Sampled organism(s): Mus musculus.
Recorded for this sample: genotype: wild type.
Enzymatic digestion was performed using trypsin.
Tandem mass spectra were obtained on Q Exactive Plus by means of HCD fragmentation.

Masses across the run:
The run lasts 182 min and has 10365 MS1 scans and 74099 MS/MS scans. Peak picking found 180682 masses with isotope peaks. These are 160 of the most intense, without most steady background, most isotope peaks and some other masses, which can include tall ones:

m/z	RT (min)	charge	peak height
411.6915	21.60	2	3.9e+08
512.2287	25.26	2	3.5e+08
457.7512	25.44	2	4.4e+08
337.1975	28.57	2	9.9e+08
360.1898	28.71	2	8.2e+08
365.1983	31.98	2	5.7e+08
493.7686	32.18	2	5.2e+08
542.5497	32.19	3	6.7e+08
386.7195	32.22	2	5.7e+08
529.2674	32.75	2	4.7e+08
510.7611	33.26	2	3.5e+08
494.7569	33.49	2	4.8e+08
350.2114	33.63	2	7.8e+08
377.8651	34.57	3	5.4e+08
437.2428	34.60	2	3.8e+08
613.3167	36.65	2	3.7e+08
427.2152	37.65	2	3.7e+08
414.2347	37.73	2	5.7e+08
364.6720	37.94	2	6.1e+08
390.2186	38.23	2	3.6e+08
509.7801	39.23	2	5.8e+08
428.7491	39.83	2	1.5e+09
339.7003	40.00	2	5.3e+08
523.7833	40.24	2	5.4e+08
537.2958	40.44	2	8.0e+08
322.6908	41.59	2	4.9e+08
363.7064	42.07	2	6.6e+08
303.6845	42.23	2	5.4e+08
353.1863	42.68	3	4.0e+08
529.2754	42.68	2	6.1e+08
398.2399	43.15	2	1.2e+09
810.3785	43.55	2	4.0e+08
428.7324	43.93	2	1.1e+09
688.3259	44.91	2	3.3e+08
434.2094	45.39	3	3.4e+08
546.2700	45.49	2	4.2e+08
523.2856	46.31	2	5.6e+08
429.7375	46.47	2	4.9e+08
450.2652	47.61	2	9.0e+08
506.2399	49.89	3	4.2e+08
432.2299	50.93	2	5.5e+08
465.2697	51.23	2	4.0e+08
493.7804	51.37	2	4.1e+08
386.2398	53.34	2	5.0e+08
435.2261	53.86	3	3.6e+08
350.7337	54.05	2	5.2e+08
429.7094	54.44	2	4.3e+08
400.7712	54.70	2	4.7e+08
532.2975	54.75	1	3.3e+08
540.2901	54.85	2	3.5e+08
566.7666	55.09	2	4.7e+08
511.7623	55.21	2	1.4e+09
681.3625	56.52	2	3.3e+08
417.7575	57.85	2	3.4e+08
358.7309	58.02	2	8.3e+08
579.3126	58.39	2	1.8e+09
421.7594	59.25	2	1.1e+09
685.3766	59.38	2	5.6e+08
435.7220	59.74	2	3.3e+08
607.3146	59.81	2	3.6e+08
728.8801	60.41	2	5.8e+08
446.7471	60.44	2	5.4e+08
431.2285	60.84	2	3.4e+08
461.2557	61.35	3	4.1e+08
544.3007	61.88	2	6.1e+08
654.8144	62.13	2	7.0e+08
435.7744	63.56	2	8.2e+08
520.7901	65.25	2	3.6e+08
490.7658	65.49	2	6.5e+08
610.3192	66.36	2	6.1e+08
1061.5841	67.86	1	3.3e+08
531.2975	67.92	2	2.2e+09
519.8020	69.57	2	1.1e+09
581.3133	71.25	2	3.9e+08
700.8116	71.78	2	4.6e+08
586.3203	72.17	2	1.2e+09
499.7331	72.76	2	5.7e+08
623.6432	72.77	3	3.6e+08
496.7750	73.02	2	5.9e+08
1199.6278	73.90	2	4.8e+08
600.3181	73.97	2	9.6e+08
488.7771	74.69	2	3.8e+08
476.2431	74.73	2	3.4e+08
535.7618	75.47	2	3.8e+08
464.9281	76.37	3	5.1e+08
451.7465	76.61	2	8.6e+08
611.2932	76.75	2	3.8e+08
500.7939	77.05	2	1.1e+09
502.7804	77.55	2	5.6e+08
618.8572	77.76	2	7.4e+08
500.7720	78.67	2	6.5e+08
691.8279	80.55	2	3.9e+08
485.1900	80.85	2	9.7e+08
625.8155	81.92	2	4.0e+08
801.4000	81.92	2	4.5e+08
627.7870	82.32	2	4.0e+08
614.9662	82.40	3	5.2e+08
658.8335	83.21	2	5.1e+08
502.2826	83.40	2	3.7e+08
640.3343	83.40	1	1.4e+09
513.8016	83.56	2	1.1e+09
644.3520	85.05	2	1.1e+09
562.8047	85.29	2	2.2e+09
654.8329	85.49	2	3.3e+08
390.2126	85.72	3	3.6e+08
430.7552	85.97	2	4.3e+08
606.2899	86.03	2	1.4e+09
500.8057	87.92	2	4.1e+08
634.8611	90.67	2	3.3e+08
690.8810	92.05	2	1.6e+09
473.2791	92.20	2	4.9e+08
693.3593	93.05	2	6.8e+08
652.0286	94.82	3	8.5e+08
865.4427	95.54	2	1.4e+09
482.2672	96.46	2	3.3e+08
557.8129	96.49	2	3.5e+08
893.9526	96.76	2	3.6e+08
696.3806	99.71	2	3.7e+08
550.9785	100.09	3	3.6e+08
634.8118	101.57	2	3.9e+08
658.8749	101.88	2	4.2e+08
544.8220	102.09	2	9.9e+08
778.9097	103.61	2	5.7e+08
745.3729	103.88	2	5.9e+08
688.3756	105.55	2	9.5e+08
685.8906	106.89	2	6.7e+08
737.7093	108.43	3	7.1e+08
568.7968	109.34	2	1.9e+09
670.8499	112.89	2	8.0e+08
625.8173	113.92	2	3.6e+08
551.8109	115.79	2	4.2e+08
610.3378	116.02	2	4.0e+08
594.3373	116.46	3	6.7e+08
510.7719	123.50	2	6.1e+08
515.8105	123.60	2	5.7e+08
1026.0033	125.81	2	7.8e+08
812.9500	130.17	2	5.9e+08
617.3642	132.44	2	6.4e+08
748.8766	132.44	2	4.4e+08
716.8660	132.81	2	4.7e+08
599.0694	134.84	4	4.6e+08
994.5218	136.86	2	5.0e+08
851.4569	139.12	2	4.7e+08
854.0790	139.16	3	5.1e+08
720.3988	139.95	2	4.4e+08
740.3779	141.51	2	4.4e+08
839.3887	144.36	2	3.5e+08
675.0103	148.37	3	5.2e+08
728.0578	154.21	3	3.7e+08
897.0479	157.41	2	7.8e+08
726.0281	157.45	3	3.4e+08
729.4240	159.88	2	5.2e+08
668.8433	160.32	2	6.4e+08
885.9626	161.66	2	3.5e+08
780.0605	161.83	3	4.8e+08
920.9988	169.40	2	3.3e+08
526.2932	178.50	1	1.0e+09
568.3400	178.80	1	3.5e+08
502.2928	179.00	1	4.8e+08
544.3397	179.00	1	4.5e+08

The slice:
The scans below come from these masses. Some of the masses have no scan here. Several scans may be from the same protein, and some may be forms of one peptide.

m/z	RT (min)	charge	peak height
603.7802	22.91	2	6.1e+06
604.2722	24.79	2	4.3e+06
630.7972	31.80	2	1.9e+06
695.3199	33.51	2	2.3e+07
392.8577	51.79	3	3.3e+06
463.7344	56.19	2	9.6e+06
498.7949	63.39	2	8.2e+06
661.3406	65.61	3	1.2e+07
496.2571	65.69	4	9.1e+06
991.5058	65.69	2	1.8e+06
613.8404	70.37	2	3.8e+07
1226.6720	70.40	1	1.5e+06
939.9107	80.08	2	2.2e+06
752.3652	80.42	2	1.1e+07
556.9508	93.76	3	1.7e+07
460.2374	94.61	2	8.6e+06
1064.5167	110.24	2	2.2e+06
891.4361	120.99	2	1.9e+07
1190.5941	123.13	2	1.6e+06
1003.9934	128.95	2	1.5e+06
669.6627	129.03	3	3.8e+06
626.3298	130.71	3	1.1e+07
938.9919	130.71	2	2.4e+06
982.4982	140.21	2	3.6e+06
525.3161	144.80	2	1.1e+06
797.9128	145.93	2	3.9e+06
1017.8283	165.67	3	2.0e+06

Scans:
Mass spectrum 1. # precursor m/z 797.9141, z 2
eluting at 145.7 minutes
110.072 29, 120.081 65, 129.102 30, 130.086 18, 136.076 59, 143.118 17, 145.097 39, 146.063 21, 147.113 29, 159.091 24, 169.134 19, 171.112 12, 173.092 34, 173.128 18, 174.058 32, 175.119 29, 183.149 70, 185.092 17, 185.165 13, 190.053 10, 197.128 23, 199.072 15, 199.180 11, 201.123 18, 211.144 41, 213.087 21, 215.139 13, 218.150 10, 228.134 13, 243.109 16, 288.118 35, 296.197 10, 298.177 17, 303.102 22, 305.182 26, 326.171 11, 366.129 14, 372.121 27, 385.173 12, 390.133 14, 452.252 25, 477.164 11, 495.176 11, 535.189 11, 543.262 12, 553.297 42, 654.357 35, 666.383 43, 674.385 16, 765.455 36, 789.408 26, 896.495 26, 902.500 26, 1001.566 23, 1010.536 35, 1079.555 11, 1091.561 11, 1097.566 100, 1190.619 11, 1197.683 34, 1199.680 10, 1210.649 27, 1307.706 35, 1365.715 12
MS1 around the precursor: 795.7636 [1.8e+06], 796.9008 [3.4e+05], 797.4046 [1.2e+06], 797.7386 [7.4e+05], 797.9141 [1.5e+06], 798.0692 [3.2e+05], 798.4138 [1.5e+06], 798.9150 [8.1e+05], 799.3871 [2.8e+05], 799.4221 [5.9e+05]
What each peak is:
* 147.113 = y1+
* 218.150 = y2+
* 305.182 = y3+
* 452.252 = y4+
* 553.297 = y5+
* 666.383 = y6+
* 765.455 = y7+
* 896.495 = y8+
* 1010.536 = y9+
* 1097.566 = y10+
* 1210.649 = y11+
* 1307.706 = y12+
* 654.357 = y12++
* 173.092 = b2+
* 288.118 = b3+
* 385.173 = b4+
* 129.102 = y1-H2O+
* 130.086 = y1-NH3+
* 201.123 = y2-NH3+
* 1079.555 = y10-H2O+
* 145.097 = a2+
* 789.408 = precursor-NH3++
* 183.149 = internal PL-CO
* 185.092 = internal DP-CO
* 197.128 = internal LT-H2O
* 211.144 = internal PL
* 213.087 = internal DP
* 215.139 = internal LT
* 298.177 = internal PLS
* 326.171 = internal DPL
* 543.262 = internal PLSNM
* 120.081 = F immonium
Peptide: TADPLSNMVLTFSAK
Probability: 99%
Runners-up: none in contention
Protein: NADH dehydrogenase [ubiquinone] iron-sulfur protein 4, mitochondrial (Ndufs4, Q9CXZ1)

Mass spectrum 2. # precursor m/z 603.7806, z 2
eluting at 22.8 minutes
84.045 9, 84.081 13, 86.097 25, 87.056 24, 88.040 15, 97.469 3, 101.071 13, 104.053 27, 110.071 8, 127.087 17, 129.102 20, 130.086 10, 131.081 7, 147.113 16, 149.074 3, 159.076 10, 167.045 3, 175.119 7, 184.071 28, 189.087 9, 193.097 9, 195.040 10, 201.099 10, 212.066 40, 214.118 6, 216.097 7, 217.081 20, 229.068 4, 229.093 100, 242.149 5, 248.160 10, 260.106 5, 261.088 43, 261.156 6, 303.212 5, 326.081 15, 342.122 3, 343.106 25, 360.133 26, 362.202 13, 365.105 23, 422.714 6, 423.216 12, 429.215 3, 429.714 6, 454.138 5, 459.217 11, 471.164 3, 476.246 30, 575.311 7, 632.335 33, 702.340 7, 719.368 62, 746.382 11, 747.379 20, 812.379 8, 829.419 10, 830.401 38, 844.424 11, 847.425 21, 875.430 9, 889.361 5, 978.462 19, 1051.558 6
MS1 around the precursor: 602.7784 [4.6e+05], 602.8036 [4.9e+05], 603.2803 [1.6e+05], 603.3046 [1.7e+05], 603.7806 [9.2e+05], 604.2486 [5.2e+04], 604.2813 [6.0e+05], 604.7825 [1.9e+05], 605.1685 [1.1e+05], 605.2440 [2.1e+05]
What each peak is:
* 147.113 = y1+
* 248.160 = y2+
* 362.202 = y3+
* 476.246 = y4+
* 575.311 = y5+
* 632.335 = y6+
* 719.368 = y7+
* 847.425 = y8+
* 978.462 = y9+
* 229.093 = b2+
* 360.133 = b3+
* 129.102 = y1-H2O+
* 130.086 = y1-NH3+
* 459.217 = y4-NH3+
* 702.340 = y7-NH3+
* 829.419 = y8-H2O+
* 830.401 = y8-NH3+
* 212.066 = b2-NH3+
* 342.122 = b3-H2O+
* 343.106 = b3-NH3+
* 471.164 = b4-NH3+
* 87.056 = a1+
* 201.099 = a2+
* 214.118 = internal VN
* 216.097 = internal QS
* 260.106 = internal MQ
* 84.045 = Q-NH3 immonium
* 84.081 = K-NH3 immonium
* 101.071 = Q immonium
* 104.053 = M immonium
Peptide: NNMQSGVNNTK
Probability: 99%
Runners-up: none in contention
Protein: NADH dehydrogenase [ubiquinone] iron-sulfur protein 4, mitochondrial (Ndufs4, Q9CXZ1)

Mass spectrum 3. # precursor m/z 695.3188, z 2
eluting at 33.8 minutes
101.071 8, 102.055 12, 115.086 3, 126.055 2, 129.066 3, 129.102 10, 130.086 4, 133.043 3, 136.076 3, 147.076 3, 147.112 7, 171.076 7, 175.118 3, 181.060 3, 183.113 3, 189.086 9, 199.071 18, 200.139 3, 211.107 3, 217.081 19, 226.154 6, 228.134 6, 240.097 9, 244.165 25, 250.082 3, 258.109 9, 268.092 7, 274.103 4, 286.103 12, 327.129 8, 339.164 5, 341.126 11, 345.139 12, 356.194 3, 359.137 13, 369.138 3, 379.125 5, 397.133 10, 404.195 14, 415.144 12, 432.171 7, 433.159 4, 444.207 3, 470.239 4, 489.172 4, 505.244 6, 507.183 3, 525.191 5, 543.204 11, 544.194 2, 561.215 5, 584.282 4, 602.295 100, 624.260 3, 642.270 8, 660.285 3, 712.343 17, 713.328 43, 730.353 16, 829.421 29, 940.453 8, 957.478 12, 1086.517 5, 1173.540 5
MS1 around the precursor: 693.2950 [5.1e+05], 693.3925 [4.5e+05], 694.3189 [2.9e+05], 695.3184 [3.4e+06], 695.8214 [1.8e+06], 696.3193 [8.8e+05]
What each peak is:
* 147.112 = y1+
* 244.165 = y2+
* 404.195 = y3+
* 505.244 = y4+
* 602.295 = y5+
* 730.353 = y6+
* 829.421 = y7+
* 957.478 = y8+
* 1086.517 = y9+
* 217.081 = b2+
* 433.159 = b4+
* 561.215 = b5+
* 660.285 = b6+
* 129.102 = y1-H2O+
* 130.086 = y1-NH3+
* 226.154 = y2-H2O+
* 584.282 = y5-H2O+
* 712.343 = y6-H2O+
* 713.328 = y6-NH3+
* 940.453 = y8-NH3+
* 470.239 = y8-H2O++
* 199.071 = b2-H2O+
* 286.103 = b3-H2O+
* 415.144 = b4-H2O+
* 543.204 = b5-H2O+
* 642.270 = b6-H2O+
* 102.055 = a1+
* 189.086 = a2+
* 200.139 = internal QV-CO
* 228.134 = internal QV
* 240.097 = internal EQ-H2O
* 258.109 = internal EQ
* 327.129 = internal SEQ-H2O
* 341.126 = internal PTC(cam)-H2O
* 345.139 = internal SEQ
* 356.194 = internal QVQ
* 359.137 = internal PTC(cam)
* 432.171 = internal SSEQ
* 444.207 = internal SEQV
* 101.071 = Q immonium
* 133.043 = C(cam) immonium
Peptide: ESSEQVQPTC(cam)PK
Probability: 99%
Runners-up: none in contention
Protein: Tetraspanin-2 (Tspan2, Q922J6)

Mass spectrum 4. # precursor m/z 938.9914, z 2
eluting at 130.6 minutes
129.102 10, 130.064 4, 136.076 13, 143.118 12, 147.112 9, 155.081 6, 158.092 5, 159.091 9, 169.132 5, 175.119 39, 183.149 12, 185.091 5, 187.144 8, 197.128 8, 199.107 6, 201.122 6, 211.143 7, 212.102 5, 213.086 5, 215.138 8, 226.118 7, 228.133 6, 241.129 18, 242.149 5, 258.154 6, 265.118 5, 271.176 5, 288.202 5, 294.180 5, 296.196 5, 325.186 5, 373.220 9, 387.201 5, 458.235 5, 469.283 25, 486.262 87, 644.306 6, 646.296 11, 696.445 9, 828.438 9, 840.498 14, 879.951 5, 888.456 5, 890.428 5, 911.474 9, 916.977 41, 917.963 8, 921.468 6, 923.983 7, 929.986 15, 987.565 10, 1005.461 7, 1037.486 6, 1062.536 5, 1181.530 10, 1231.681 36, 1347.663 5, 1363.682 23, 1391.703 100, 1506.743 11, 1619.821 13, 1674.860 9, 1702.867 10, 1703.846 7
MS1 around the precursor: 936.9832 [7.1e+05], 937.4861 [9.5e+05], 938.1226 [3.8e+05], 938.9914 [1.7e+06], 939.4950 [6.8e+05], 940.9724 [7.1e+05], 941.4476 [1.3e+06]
What each peak is:
* 175.119 = y1+
* 288.202 = y2+
* 696.445 = y6+
* 840.498 = y8+
* 987.565 = y9+
* 1231.681 = y11+
* 1506.743 = y13+
* 1619.821 = y14+
* 888.456 = y15++
* 258.154 = b2+
* 486.262 = b4+
* 646.296 = b5+
* 890.428 = b7+
* 1037.486 = b8+
* 1181.530 = b10+
* 1391.703 = b12+
* 1702.867 = b15+
* 158.092 = y1-NH3+
* 271.176 = y2-NH3+
* 469.283 = y4-NH3+
* 879.951 = y15-NH3++
* 241.129 = b2-NH3+
* 1363.682 = a12+
* 1674.860 = a15+
* 929.986 = precursor-H2O++
* 183.149 = internal PI-CO
* 185.091 = internal SP
* 187.144 = internal TL-CO
* 197.128 = internal TL-H2O
* 199.107 = internal PT
* 211.143 = internal PI
* 215.138 = internal TL
Peptide: TRLDC(cam)PFFGSPIPTLR
Probability: 99%
Runners-up: none in contention
Protein: Neurofascin (Nfasc, Q810U3)

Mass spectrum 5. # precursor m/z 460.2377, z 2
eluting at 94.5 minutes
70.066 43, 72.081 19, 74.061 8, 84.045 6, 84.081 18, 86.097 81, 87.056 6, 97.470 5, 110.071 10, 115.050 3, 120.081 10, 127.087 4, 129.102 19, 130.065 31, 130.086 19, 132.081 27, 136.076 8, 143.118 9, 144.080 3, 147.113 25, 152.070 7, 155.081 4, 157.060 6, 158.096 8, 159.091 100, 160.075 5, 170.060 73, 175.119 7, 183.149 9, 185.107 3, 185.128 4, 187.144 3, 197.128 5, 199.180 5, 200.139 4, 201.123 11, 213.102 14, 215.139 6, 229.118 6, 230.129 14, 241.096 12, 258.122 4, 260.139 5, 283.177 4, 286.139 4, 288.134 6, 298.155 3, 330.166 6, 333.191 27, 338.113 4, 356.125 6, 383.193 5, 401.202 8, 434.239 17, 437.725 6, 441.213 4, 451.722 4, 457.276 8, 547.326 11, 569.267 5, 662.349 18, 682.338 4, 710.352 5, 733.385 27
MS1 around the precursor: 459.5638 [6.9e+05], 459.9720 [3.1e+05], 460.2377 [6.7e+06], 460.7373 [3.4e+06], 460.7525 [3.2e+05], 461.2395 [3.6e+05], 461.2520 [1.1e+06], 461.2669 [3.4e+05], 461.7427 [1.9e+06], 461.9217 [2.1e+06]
What each peak is:
* 147.113 = y1+
* 333.191 = y2+
* 434.239 = y3+
* 547.326 = y4+
* 662.349 = y5+
* 733.385 = y6+
* 258.122 = b2+
* 129.102 = y1-H2O+
* 130.086 = y1-NH3+
* 356.125 = b3-NH3+
* 569.267 = b5-H2O+
* 230.129 = a2+
* 451.722 = precursor-NH3++
* 187.144 = internal IT-CO
* 197.128 = internal IT-H2O
* 201.123 = internal N(deam)I-CO
* 215.139 = internal IT
* 229.118 = internal N(deam)I
* 260.139 = internal TW-CO
* 288.134 = internal TW
* 330.166 = internal N(deam)IT
* 401.202 = internal AN(deam)IT
* 74.061 = T immonium
* 84.081 = K-NH3 immonium
* 86.097 = L/I immonium
* 159.091 = W immonium
Peptide: WAN(deam)ITWK
Probability: 99%
Runners-up: none in contention
Protein: Neurofascin (Nfasc, Q810U3)

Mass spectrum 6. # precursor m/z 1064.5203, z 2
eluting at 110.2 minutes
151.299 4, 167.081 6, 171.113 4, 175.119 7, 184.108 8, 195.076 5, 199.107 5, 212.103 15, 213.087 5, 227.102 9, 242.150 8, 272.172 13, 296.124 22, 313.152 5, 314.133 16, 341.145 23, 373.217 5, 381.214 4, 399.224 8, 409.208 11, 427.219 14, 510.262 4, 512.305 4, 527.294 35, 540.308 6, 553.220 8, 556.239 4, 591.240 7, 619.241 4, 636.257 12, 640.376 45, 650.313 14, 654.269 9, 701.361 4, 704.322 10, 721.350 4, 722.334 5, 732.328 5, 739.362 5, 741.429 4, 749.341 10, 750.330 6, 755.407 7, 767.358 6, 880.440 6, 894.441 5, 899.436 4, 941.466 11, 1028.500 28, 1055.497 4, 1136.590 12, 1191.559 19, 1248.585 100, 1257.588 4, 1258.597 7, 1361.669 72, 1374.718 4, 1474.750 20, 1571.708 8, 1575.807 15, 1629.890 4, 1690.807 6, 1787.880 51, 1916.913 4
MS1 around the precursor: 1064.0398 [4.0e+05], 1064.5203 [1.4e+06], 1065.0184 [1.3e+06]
What each peak is:
* 175.119 = y1+
* 272.172 = y2+
* 527.294 = y5+
* 640.376 = y6+
* 755.407 = y7+
* 941.466 = y9+
* 1028.500 = y10+
* 1191.559 = y11+
* 1248.585 = y12+
* 1361.669 = y13+
* 1474.750 = y14+
* 1575.807 = y15+
* 1787.880 = y17+
* 894.441 = y17++
* 1916.913 = y18+
* 212.103 = b2+
* 341.145 = b3+
* 553.220 = b5+
* 654.269 = b6+
* 767.358 = b7+
* 880.440 = b8+
* 510.262 = y5-NH3+
* 636.257 = b6-H2O+
* 749.341 = b7-H2O+
* 184.108 = a2+
* 313.152 = a3+
* 739.362 = a7+
* 1055.497 = precursor-H2O++
* 171.113 = internal IG
* 199.107 = internal PE-CO
* 213.087 = internal PD
* 227.102 = internal PE
* 296.124 = internal PDT-H2O
* 314.133 = internal PDT
* 427.219 = internal PDTI
Peptide: (cam)-GPEPDTIIGYSGEDLPSAPR
Probability: 60%
Runners-up: none in contention
Protein: Neurofascin (Nfasc, Q810U3), if the peptide is right

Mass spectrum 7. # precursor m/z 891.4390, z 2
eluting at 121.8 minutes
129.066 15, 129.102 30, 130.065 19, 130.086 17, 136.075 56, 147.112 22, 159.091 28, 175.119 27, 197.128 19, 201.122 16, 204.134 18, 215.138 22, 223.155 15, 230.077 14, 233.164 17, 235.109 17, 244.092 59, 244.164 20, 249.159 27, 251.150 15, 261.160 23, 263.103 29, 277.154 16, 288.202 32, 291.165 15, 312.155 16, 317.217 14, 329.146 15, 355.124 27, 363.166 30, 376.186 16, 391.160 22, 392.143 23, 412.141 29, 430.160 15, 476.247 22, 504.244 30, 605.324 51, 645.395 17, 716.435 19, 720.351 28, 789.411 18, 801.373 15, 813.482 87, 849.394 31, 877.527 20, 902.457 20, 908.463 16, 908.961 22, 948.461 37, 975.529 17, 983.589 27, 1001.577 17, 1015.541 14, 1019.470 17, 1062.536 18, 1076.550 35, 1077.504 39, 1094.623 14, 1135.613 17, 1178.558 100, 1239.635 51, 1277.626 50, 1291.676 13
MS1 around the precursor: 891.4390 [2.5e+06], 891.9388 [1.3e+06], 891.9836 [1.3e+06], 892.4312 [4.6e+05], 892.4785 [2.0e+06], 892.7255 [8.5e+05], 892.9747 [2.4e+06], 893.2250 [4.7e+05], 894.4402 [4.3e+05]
What each peak is:
* 147.112 = y1+
* 204.134 = y2+
* 317.217 = y3+
* 645.395 = y6+
* 716.435 = y7+
* 975.529 = y9+
* 1239.635 = y11+
* 430.160 = b4+
* 129.102 = y1-H2O+
* 130.086 = y1-NH3+
* 355.124 = b3-H2O+
* 412.141 = b4-H2O+
* 136.075 = Y immonium
Peptide: EDQGIYTC(cam)VATNILGK
Probability: 99%
Runners-up: none in contention
Protein: Neurofascin (Nfasc, Q810U3)

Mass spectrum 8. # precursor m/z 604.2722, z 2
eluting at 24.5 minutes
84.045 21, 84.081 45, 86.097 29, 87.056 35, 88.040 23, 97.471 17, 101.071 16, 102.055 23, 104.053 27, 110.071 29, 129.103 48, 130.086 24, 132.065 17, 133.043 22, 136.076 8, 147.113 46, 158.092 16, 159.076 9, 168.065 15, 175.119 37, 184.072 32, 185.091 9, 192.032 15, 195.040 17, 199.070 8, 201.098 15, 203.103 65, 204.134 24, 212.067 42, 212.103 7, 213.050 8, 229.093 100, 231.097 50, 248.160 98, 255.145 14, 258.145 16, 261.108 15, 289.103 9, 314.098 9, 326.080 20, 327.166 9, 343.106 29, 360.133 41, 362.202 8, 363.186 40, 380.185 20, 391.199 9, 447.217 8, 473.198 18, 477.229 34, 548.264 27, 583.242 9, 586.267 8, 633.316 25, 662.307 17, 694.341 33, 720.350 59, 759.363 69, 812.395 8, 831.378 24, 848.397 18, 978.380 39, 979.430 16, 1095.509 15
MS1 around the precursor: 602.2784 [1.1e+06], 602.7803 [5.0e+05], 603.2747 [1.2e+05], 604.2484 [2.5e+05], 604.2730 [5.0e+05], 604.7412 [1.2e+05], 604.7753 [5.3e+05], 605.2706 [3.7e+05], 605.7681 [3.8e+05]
Relative to scan 2, this peptide measures about 0.98 Da heavier. The peaks in common include scan 2's b2+, b3+, y1+ and y2+. Shifted by that mass: that scan's y3+ to 363.186, y4+ to 477.229, y6+ to 633.316, y7+ to 720.350.
What each peak is:
* 147.113 = y1+
* 248.160 = y2+
* 363.186 = y3+
* 477.229 = y4+
* 633.316 = y6+
* 720.350 = y7+
* 229.093 = b2+
* 360.133 = b3+
* 129.103 = y1-H2O+
* 130.086 = y1-NH3+
* 831.378 = y8-NH3+
* 212.067 = b2-NH3+
* 343.106 = b3-NH3+
* 87.056 = a1+
* 201.098 = a2+
* 84.045 = Q-NH3 immonium
* 84.081 = K-NH3 immonium
* 101.071 = Q immonium
* 104.053 = M immonium
Peptide: NNMQSGVNN(deam)TK
Probability: 70%
Runners-up: NNMQSGVN(deam)NTK (prob. 25%)
Protein: NADH dehydrogenase [ubiquinone] iron-sulfur protein 4, mitochondrial (Ndufs4, Q9CXZ1)

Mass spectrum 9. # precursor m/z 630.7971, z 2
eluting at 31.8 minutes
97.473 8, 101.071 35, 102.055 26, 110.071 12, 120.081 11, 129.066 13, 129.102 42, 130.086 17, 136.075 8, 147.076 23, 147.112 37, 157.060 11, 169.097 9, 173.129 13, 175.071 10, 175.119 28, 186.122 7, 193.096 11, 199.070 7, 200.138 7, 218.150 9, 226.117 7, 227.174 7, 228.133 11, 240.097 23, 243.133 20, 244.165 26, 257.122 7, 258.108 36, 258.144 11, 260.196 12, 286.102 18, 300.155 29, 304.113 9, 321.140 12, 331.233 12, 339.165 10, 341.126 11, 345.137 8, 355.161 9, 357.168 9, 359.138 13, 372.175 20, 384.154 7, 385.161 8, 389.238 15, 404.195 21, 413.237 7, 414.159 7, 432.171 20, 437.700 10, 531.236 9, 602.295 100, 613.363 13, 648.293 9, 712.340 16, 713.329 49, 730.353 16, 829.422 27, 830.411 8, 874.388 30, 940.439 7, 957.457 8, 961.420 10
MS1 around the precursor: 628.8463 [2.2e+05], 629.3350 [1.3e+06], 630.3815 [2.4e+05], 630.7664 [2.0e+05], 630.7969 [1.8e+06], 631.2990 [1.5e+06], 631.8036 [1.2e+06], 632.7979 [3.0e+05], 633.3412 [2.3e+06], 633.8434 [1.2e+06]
Against scan 3, this peptide measures about 129.04 Da lighter. Shared peaks include scan 3's y1+, y2+, y3+, y5+, y6+ and y7+. Shifted by that mass: that scan's b4+ to 304.113 (b3+ here), b5+ to 432.171 (b4+ here), b6+ to 531.236 (b5+ here).
What each peak is:
* 147.112 = y1+
* 244.165 = y2+
* 404.195 = y3+
* 602.295 = y5+
* 730.353 = y6+
* 829.422 = y7+
* 175.071 = b2+
* 304.113 = b3+
* 432.171 = b4+
* 531.236 = b5+
* 129.102 = y1-H2O+
* 130.086 = y1-NH3+
* 712.340 = y6-H2O+
* 713.329 = y6-NH3+
* 357.168 = y6-NH3++
* 157.060 = b2-H2O+
* 286.102 = b3-H2O+
* 414.159 = b4-H2O+
* 147.076 = a2+
* 200.138 = internal QV-CO
* 226.117 = internal QP
* 228.133 = internal QV
* 240.097 = internal EQ-H2O
* 258.108 = internal EQ
* 341.126 = internal PTC(cam)-H2O
* 345.137 = internal SEQ
* 359.138 = internal PTC(cam)
* 101.071 = Q immonium
* 102.055 = E immonium
Peptide: SSEQVQPTC(cam)PK
Probability: 99%
Runners-up: none in contention
Protein: Tetraspanin-2 (Tspan2, Q922J6)

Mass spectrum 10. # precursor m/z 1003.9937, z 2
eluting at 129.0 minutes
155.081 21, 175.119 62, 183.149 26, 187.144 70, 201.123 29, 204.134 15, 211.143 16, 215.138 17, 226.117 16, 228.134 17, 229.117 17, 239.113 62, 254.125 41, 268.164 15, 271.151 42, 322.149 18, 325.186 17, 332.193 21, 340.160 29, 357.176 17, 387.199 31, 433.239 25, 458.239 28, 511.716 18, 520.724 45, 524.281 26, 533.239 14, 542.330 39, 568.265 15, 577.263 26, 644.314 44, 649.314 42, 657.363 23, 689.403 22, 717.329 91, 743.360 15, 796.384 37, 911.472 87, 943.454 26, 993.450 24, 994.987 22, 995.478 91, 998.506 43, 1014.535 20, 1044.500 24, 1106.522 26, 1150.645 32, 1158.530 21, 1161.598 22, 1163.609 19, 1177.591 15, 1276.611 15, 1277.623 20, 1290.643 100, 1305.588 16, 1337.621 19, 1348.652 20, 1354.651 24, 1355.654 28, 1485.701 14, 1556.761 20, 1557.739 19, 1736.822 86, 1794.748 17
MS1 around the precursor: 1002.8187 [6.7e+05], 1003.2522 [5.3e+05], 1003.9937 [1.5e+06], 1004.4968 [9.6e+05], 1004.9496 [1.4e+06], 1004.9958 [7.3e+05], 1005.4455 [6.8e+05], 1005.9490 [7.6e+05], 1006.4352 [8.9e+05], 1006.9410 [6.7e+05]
What each peak is:
* 175.119 = y1+
* 1106.522 = y9+
* 1290.643 = y11+
* 1736.822 = y15+
* 271.151 = b2+
* 717.329 = b6+
* 1014.535 = b9+
* 1177.591 = b10+
* 254.125 = b2-NH3+
* 1485.701 = b12-H2O+
* 743.360 = b12-H2O++
* 994.987 = precursor-H2O++
* 995.478 = precursor-NH3++
Peptide: NRPSFDAILYYYQSGGR
Probability: 90%
Runners-up: none in contention
Protein: Potassium voltage-gated channel subfamily A member 2 (Kcna2, P63141) (or a close relative)

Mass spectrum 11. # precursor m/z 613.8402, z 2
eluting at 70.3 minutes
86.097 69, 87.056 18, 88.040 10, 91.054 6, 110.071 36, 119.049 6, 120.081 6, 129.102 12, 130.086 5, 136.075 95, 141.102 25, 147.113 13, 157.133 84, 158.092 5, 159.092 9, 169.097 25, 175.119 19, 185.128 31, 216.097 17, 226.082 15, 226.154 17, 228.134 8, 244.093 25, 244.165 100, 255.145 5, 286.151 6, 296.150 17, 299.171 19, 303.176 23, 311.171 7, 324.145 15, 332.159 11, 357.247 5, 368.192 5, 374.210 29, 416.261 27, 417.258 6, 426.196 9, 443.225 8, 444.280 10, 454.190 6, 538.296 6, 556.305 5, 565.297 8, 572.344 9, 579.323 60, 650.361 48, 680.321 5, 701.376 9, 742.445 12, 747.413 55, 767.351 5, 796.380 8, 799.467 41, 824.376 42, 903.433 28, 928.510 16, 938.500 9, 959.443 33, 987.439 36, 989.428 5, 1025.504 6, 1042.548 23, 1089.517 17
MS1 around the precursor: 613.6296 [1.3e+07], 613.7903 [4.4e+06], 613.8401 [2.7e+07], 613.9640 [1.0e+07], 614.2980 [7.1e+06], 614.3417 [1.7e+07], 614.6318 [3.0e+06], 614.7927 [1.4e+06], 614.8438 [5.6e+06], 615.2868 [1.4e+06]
What each peak is:
* 147.113 = y1+
* 244.165 = y2+
* 357.247 = y3+
* 444.280 = y4+
* 572.344 = y5+
* 742.445 = y7+
* 799.467 = y8+
* 928.510 = y9+
* 1042.548 = y10+
* 185.128 = b2+
* 299.171 = b3+
* 129.102 = y1-H2O+
* 130.086 = y1-NH3+
* 226.154 = y2-H2O+
* 157.133 = a2+
* 226.082 = internal EGG-H2O
* 228.134 = internal GGL
* 244.093 = internal EGG
* 86.097 = L/I immonium
* 87.056 = N immonium
Peptide: ALNEGGLQSIPK
Probability: 99%
Runners-up: none in contention
Protein: Electron transfer flavoprotein-ubiquinone oxidoreductase, mitochondrial (Etfdh, Q921G7)

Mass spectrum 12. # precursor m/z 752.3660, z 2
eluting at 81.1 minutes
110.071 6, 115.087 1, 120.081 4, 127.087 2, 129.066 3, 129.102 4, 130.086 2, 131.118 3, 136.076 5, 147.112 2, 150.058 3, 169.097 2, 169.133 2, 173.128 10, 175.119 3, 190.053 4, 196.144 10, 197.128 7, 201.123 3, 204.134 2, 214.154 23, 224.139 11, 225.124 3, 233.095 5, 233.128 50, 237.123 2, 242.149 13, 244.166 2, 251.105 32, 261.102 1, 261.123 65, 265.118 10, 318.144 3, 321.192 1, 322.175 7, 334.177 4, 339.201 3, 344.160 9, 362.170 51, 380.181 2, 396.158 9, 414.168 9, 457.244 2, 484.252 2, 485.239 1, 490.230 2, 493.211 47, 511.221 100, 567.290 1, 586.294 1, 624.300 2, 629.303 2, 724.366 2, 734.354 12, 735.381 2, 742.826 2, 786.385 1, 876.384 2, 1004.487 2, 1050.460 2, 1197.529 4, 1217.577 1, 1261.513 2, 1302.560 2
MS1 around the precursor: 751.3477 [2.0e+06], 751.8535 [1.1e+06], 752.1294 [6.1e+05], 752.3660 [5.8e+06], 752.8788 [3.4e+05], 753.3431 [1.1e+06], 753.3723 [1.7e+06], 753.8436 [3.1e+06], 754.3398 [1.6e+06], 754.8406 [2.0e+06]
What each peak is: none made
Peptide: not identified

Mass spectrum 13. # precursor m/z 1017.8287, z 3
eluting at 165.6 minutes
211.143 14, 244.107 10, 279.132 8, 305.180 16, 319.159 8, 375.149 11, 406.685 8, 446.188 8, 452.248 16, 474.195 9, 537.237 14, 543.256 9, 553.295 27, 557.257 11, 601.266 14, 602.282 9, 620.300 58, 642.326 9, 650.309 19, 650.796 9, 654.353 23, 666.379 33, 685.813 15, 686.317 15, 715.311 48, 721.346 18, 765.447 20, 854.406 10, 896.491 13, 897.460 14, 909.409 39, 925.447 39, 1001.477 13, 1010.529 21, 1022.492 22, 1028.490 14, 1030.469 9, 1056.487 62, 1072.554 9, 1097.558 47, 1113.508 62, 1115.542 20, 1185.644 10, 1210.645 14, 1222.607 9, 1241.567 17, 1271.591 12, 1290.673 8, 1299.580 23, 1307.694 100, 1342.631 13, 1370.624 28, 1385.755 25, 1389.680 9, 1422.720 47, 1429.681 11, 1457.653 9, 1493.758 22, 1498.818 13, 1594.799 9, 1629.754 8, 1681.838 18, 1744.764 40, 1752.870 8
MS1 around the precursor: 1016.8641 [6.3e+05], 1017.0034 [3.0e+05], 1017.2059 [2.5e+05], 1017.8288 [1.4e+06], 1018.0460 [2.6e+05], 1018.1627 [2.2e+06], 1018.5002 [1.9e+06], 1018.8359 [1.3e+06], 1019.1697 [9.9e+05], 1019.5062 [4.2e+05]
Compared with scan 1, the neutral mass is about 1456.65 Da heavier. Shared peaks include scan 1's y6+, y7+, y8+, y9+, y10+, y11+, y12+ and y12++. Shifted by that mass: scan 1's b3+ to 1744.764 (b15+ here).
What each peak is:
* 305.180 = y3+
* 452.248 = y4+
* 553.295 = y5+
* 666.379 = y6+
* 765.447 = y7+
* 896.491 = y8+
* 1010.529 = y9+
* 1097.558 = y10+
* 1210.645 = y11+
* 1307.694 = y12+
* 654.353 = y12++
* 1422.720 = y13+
* 1493.758 = y14+
* 1594.799 = y15+
* 1681.838 = y16+
* 1752.870 = y17+
* 601.266 = b4+
* 715.311 = b5+
* 406.685 = b6++
* 925.447 = b7+
* 1056.487 = b8+
* 1113.508 = b9+
* 557.257 = b9++
* 1299.580 = b10+
* 1370.624 = b11+
* 685.813 = b11++
* 1457.653 = b12+
* 1744.764 = b15+
* 1290.673 = y12-NH3+
* 1241.567 = b22-NH3++
* 1028.490 = a8+
* 1271.591 = a10+
* 1342.631 = a11+
* 211.143 = internal PL
* 244.107 = internal GW
* 375.149 = internal MGW
* 543.256 = internal PLSNM
* 642.326 = internal PLSNMV
* 686.317 = b11++ 13C
Peptide: ERWENPLMGWASTADPLSNMVLTFSAK
Probability: 99%
Runners-up: none in contention
Protein: NADH dehydrogenase [ubiquinone] iron-sulfur protein 4, mitochondrial (Ndufs4, Q9CXZ1)

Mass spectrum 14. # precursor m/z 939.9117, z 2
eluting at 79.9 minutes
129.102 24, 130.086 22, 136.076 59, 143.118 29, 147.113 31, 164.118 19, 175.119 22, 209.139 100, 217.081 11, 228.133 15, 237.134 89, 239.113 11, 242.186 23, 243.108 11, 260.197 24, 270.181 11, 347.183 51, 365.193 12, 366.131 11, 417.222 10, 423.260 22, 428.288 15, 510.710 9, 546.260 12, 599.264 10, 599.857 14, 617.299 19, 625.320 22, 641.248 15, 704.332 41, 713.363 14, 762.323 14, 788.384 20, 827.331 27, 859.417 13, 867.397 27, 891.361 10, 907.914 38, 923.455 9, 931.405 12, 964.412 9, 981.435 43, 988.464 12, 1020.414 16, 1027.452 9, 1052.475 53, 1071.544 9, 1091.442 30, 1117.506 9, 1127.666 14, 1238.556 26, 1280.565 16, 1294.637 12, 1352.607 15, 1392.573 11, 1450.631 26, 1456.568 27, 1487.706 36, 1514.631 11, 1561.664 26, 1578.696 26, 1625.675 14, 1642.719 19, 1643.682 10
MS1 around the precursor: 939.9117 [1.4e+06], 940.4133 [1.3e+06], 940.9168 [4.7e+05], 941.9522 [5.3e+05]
What each peak is:
* 147.113 = y1+
* 260.197 = y2+
* 423.260 = y3+
* 625.320 = y5+
* 788.384 = y6+
* 859.417 = y7+
* 988.464 = y8+
* 1117.506 = y9+
* 1280.565 = y10+
* 1514.631 = y12+
* 237.134 = b2+
* 365.193 = b3+
* 599.264 = b5+
* 762.323 = b6+
* 891.361 = b7+
* 1020.414 = b8+
* 510.710 = b8++
* 1091.442 = b9+
* 1456.568 = b12+
* 129.102 = y1-H2O+
* 130.086 = y1-NH3+
* 242.186 = y2-H2O+
* 1450.631 = y12-CH4SO+
* 1578.696 = y13-CH4SO+
* 1625.675 = y13-NH3+
* 347.183 = b3-H2O+
* 1027.452 = b9-CH4SO+
* 1392.573 = b12-CH4SO+
* 209.139 = a2+
* 907.914 = precursor-CH4SO++
* 931.405 = precursor-NH3++
* 228.133 = internal VQ
* 366.131 = internal YSD
* 136.076 = Y immonium
Peptide: HVQSM(ox)YEEAYSDYLK
Probability: 99%
Runners-up: none in contention
Protein: Tetraspanin-2 (Tspan2, Q922J6)

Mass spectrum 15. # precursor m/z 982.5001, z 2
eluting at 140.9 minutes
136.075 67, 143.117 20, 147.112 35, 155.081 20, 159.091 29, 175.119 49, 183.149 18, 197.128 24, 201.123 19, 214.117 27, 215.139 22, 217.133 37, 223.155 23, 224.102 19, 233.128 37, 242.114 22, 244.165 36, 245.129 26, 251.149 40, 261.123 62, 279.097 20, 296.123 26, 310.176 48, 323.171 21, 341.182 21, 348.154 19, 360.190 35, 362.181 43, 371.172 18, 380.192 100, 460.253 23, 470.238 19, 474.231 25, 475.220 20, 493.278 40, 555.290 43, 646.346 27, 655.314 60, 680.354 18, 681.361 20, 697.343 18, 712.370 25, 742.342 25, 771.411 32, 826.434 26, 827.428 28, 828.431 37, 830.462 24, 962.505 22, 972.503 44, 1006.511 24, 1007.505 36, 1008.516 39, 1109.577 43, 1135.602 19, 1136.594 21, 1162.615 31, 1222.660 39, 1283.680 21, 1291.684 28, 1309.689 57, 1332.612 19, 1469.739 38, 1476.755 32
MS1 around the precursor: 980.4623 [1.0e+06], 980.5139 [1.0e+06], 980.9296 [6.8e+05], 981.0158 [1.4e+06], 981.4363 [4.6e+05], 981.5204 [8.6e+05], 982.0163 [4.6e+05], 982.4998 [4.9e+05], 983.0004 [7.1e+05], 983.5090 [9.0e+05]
What each peak is:
* 296.123 = y2+
* 655.314 = y5+
* 742.342 = y6+
* 1476.755 = y13+
* 245.129 = b2+
* 972.503 = b10+
* 1109.577 = b11+
* 555.290 = b11++
* 1222.660 = b12+
* 1309.689 = b13+
* 279.097 = y2-NH3+
* 371.172 = b4-H2O+
* 470.238 = b5-H2O+
* 1291.684 = b13-H2O+
* 646.346 = b13-H2O++
* 826.434 = b16-NH3++
* 217.133 = a2+
* 224.102 = internal PGS-H2O
* 242.114 = internal PGS
* 341.182 = internal PGSV
* 348.154 = internal SPY
* 360.190 = internal PYV
* 136.075 = Y immonium
Peptide: FPGSVNSAVLHLSPYVNY
Probability: 90%
Runners-up: none in contention
Protein: Neurofascin (Nfasc, Q810U3)

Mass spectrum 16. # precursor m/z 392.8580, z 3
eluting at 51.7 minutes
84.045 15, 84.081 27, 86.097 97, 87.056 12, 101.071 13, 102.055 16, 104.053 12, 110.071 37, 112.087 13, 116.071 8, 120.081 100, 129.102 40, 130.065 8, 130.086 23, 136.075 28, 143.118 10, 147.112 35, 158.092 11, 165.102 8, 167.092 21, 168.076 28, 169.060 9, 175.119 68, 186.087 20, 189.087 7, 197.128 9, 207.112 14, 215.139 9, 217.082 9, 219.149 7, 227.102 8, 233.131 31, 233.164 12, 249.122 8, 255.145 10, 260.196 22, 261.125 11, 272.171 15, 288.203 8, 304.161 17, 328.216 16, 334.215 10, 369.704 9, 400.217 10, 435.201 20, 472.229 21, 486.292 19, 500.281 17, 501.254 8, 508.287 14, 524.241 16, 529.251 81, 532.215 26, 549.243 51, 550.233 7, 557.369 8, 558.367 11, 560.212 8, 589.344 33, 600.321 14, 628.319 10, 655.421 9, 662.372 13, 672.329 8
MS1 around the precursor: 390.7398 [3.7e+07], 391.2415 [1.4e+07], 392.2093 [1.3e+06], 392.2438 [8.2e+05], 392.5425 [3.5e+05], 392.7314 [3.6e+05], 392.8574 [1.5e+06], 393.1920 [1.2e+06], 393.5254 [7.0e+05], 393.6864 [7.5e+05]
What each peak is:
* 175.119 = y1+
* 304.161 = y2+
* 435.201 = y3+
* 549.243 = y4+
* 472.229 = b3+
* 529.251 = b4+
* 628.319 = b5+
* 158.092 = y1-NH3+
* 532.215 = y4-NH3+
* 501.254 = a4+
* 600.321 = a5+
* 84.045 = E-H2O immonium
* 87.056 = N immonium
* 102.055 = E immonium
* 104.053 = M immonium
* 112.087 = R-NH3 immonium
Peptide: RWEGVNMER
Probability: 99%
Runners-up: none in contention
Protein: Electron transfer flavoprotein-ubiquinone oxidoreductase, mitochondrial (Etfdh, Q921G7)

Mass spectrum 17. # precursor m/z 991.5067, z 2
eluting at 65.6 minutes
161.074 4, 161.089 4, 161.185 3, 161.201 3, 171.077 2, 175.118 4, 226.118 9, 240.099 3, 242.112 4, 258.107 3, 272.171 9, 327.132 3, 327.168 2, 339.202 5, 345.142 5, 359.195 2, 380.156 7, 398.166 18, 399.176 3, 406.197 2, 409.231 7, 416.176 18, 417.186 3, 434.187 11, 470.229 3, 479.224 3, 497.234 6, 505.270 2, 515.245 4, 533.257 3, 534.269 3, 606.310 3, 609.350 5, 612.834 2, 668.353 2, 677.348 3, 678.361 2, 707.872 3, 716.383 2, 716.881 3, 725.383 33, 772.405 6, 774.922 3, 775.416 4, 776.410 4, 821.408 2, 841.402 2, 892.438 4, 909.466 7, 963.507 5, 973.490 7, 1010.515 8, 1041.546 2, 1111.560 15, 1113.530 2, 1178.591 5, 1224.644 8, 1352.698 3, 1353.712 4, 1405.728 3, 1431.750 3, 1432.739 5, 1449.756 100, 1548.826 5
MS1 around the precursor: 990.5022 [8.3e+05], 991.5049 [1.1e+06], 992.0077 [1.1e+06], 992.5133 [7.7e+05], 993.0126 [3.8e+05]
What each peak is:
* 175.118 = y1+
* 272.171 = y2+
* 409.231 = y3+
* 609.350 = y5+
* 772.405 = y6+
* 909.466 = y7+
* 1010.515 = y8+
* 1111.560 = y9+
* 1224.644 = y10+
* 1352.698 = y11+
* 1449.756 = y12+
* 725.383 = y12++
* 1548.826 = y13+
* 774.922 = y13++
* 434.187 = b5+
* 533.257 = b6+
* 892.438 = y7-NH3+
* 1431.750 = y12-H2O+
* 1432.739 = y12-NH3+
* 716.383 = y12-H2O++
* 258.107 = b3-H2O+
* 345.142 = b4-H2O+
* 416.176 = b5-H2O+
* 515.245 = b6-H2O+
* 226.118 = internal PQ
* 339.202 = internal PQI
* 359.195 = internal TSAV
* 716.881 = y12-H2O++ 13C
* 1353.712 = y11+ 13C
Peptide: SSTSAVPQITTHYTVHPR
Probability: 99%
Runners-up: none in contention
Protein: Electron transfer flavoprotein-ubiquinone oxidoreductase, mitochondrial (Etfdh, Q921G7)

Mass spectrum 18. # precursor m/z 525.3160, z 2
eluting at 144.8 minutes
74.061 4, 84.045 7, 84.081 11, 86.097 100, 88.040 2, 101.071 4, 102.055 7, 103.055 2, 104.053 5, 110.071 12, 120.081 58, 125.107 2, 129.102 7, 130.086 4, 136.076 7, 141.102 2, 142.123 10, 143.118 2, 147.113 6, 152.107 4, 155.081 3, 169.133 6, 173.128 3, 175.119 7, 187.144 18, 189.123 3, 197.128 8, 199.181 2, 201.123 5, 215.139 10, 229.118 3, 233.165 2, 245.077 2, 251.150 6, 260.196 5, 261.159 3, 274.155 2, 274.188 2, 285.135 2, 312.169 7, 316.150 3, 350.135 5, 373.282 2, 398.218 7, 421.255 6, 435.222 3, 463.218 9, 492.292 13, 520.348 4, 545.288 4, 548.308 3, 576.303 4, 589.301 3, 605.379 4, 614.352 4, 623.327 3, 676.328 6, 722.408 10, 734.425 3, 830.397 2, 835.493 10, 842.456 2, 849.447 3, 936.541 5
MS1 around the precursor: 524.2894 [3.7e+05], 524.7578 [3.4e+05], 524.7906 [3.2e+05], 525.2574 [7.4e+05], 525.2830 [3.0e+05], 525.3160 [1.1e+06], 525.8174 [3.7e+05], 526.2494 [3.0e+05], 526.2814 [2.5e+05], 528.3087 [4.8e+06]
What each peak is:
* 147.113 = y1+
* 260.196 = y2+
* 373.282 = y3+
* 520.348 = y4+
* 722.408 = y6+
* 835.493 = y7+
* 936.541 = y8+
* 215.139 = b2+
* 129.102 = y1-H2O+
* 130.086 = y1-NH3+
* 197.128 = b2-H2O+
* 187.144 = a2+
* 173.128 = internal LS-CO
* 201.123 = internal LS
* 233.165 = internal FL-CO
* 261.159 = internal FL
* 316.150 = internal LSD
* 350.135 = internal SDF
* 463.218 = internal LSDF
* 74.061 = T immonium
* 84.081 = K-NH3 immonium
* 86.097 = L/I immonium
* 88.040 = D immonium
* 120.081 = F immonium
Peptide: LTLSDFLIK
Probability: 99%
Runners-up: none in contention
Protein: Kalirin (Kalrn, A2CG49)

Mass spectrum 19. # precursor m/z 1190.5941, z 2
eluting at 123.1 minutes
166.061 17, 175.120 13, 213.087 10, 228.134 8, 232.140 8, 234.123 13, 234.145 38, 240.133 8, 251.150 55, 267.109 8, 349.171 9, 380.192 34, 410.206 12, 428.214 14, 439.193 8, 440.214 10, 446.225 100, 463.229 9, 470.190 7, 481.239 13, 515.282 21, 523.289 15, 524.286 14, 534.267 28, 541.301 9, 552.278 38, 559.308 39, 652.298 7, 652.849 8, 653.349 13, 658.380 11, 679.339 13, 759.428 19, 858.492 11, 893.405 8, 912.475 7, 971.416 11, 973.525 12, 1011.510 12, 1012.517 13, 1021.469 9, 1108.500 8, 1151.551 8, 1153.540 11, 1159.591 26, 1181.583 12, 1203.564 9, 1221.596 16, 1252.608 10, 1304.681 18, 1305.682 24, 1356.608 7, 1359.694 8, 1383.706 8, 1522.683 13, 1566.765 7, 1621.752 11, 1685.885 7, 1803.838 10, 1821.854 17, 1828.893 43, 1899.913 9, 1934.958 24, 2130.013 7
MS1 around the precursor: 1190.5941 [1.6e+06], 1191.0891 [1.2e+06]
What each peak is:
* 234.145 = y2+
* 349.171 = y3+
* 446.225 = y4+
* 559.308 = y5+
* 658.380 = y6+
* 759.428 = y7+
* 858.492 = y8+
* 251.150 = b2+
* 380.192 = b3+
* 481.239 = b4+
* 552.278 = b5+
* 893.405 = b8+
* 1021.469 = b9+
* 1108.500 = b10+
* 428.214 = y4-H2O+
* 541.301 = y5-H2O+
* 463.229 = b4-H2O+
* 534.267 = b5-H2O+
* 1203.564 = b11-H2O+
* 1803.838 = b16-NH3+
* 524.286 = a5+
* 1181.583 = precursor-NH3++
* 213.087 = internal PD
* 267.109 = internal HE
* 439.193 = internal HETA
* 470.190 = internal PDEQ
Peptide: IHETAPDEQSIWNVTVLPN(deam)SK via the M+1 peak
Probability: 90%
Runners-up: none in contention
Protein: Neurofascin (Nfasc, Q810U3)

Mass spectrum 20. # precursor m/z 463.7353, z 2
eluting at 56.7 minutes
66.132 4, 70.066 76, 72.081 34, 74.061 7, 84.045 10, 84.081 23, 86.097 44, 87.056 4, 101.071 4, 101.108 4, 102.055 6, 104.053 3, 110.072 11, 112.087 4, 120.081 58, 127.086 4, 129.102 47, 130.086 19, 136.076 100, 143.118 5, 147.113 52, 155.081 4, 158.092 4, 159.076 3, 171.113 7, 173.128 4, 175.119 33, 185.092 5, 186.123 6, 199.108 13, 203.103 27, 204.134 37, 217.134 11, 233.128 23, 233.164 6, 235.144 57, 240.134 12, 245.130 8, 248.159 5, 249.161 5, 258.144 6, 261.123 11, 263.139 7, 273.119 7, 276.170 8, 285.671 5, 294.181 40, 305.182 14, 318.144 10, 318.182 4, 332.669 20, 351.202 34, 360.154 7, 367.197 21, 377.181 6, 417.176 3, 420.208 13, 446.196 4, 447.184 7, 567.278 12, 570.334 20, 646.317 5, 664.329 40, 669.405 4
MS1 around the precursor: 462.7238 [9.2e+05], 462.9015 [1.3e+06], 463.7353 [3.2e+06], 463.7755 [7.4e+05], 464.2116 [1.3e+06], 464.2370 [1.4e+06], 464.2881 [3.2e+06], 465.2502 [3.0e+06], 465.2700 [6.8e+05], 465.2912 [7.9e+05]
What each peak is:
* 147.113 = y1+
* 248.159 = y2+
* 305.182 = y3+
* 420.208 = y4+
* 567.278 = y5+
* 664.329 = y6+
* 332.669 = y6++
* 263.139 = b2+
* 129.102 = y1-H2O+
* 130.086 = y1-NH3+
* 646.317 = y6-H2O+
* 245.130 = b2-H2O+
* 235.144 = a2+
* 159.076 = internal GT
* 360.154 = internal PFN(deam)
* 417.176 = internal PFN(deam)G
* 70.066 = P immonium
* 72.081 = V immonium
* 74.061 = T immonium
* 84.081 = K-NH3 immonium
* 101.108 = K immonium
* 120.081 = F immonium
* 136.076 = Y immonium
Peptide: YVPFN(deam)GTK
Probability: 99%
Runners-up: none in contention
Protein: Neurofascin (Nfasc, Q810U3)

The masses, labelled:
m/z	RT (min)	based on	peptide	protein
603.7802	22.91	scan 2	NNMQSGVNNTK	Ndufs4
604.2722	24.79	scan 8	NNMQSGVNN(deam)TK (site uncertain)	Ndufs4
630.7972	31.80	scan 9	SSEQVQPTC(cam)PK	Tspan2
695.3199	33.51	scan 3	ESSEQVQPTC(cam)PK	Tspan2
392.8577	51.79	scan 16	RWEGVNMER	Etfdh
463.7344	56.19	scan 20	YVPFN(deam)GTK	Nfasc
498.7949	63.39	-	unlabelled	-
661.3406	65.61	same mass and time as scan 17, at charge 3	SSTSAVPQITTHYTVHPR	Etfdh
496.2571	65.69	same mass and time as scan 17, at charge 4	SSTSAVPQITTHYTVHPR	Etfdh
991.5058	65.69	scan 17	SSTSAVPQITTHYTVHPR	Etfdh
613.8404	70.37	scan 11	ALNEGGLQSIPK	Etfdh
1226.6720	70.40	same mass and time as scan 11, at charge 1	ALNEGGLQSIPK	Etfdh
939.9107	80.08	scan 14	HVQSM(ox)YEEAYSDYLK	Tspan2
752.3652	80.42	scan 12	unlabelled	-
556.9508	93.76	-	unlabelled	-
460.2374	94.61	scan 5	WAN(deam)ITWK	Nfasc
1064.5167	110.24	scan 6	(cam)-GPEPDTIIGYSGEDLPSAPR (uncertain)	Nfasc, if the peptide is right
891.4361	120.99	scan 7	EDQGIYTC(cam)VATNILGK	Nfasc
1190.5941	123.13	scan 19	IHETAPDEQSIWNVTVLPN(deam)SK via the M+1 peak	Nfasc
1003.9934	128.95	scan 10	NRPSFDAILYYYQSGGR	Kcna2 (or a close relative)
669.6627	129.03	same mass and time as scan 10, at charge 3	NRPSFDAILYYYQSGGR	Kcna2 (or a close relative)
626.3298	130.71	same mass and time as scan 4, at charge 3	TRLDC(cam)PFFGSPIPTLR	Nfasc
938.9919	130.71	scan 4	TRLDC(cam)PFFGSPIPTLR	Nfasc
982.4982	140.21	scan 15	FPGSVNSAVLHLSPYVNY	Nfasc
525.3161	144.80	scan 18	LTLSDFLIK	Kalrn
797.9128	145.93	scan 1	TADPLSNMVLTFSAK	Ndufs4
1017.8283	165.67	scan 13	ERWENPLMGWASTADPLSNMVLTFSAK	Ndufs4

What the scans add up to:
- Scans 1, 2, 8 and 13: 3 peptides of NADH dehydrogenase [ubiquinone] iron-sulfur protein 4, mitochondrial (Ndufs4, Q9CXZ1). These scans cover residues 85-95 and 105-131 of its 175 residues.
- Scans 3, 9 and 14: 3 peptides of Tetraspanin-2 (Tspan2, Q922J6). These scans cover residues 119-133 and 155-166 of its 221 residues.
- Scans 4, 5, 7, 15, 19 and 20: 6 peptides of Neurofascin (Nfasc, Q810U3). These scans cover residues 448-463, 494-509, 681-698, 862-869 and 1003-1030 of its 1240 residues. Scan 6 may belong here too.
- Scans 11, 16 and 17: 3 peptides of Electron transfer flavoprotein-ubiquinone oxidoreductase, mitochondrial (Etfdh, Q921G7). These scans cover residues 33-50, 55-63 and 364-375 of its 616 residues.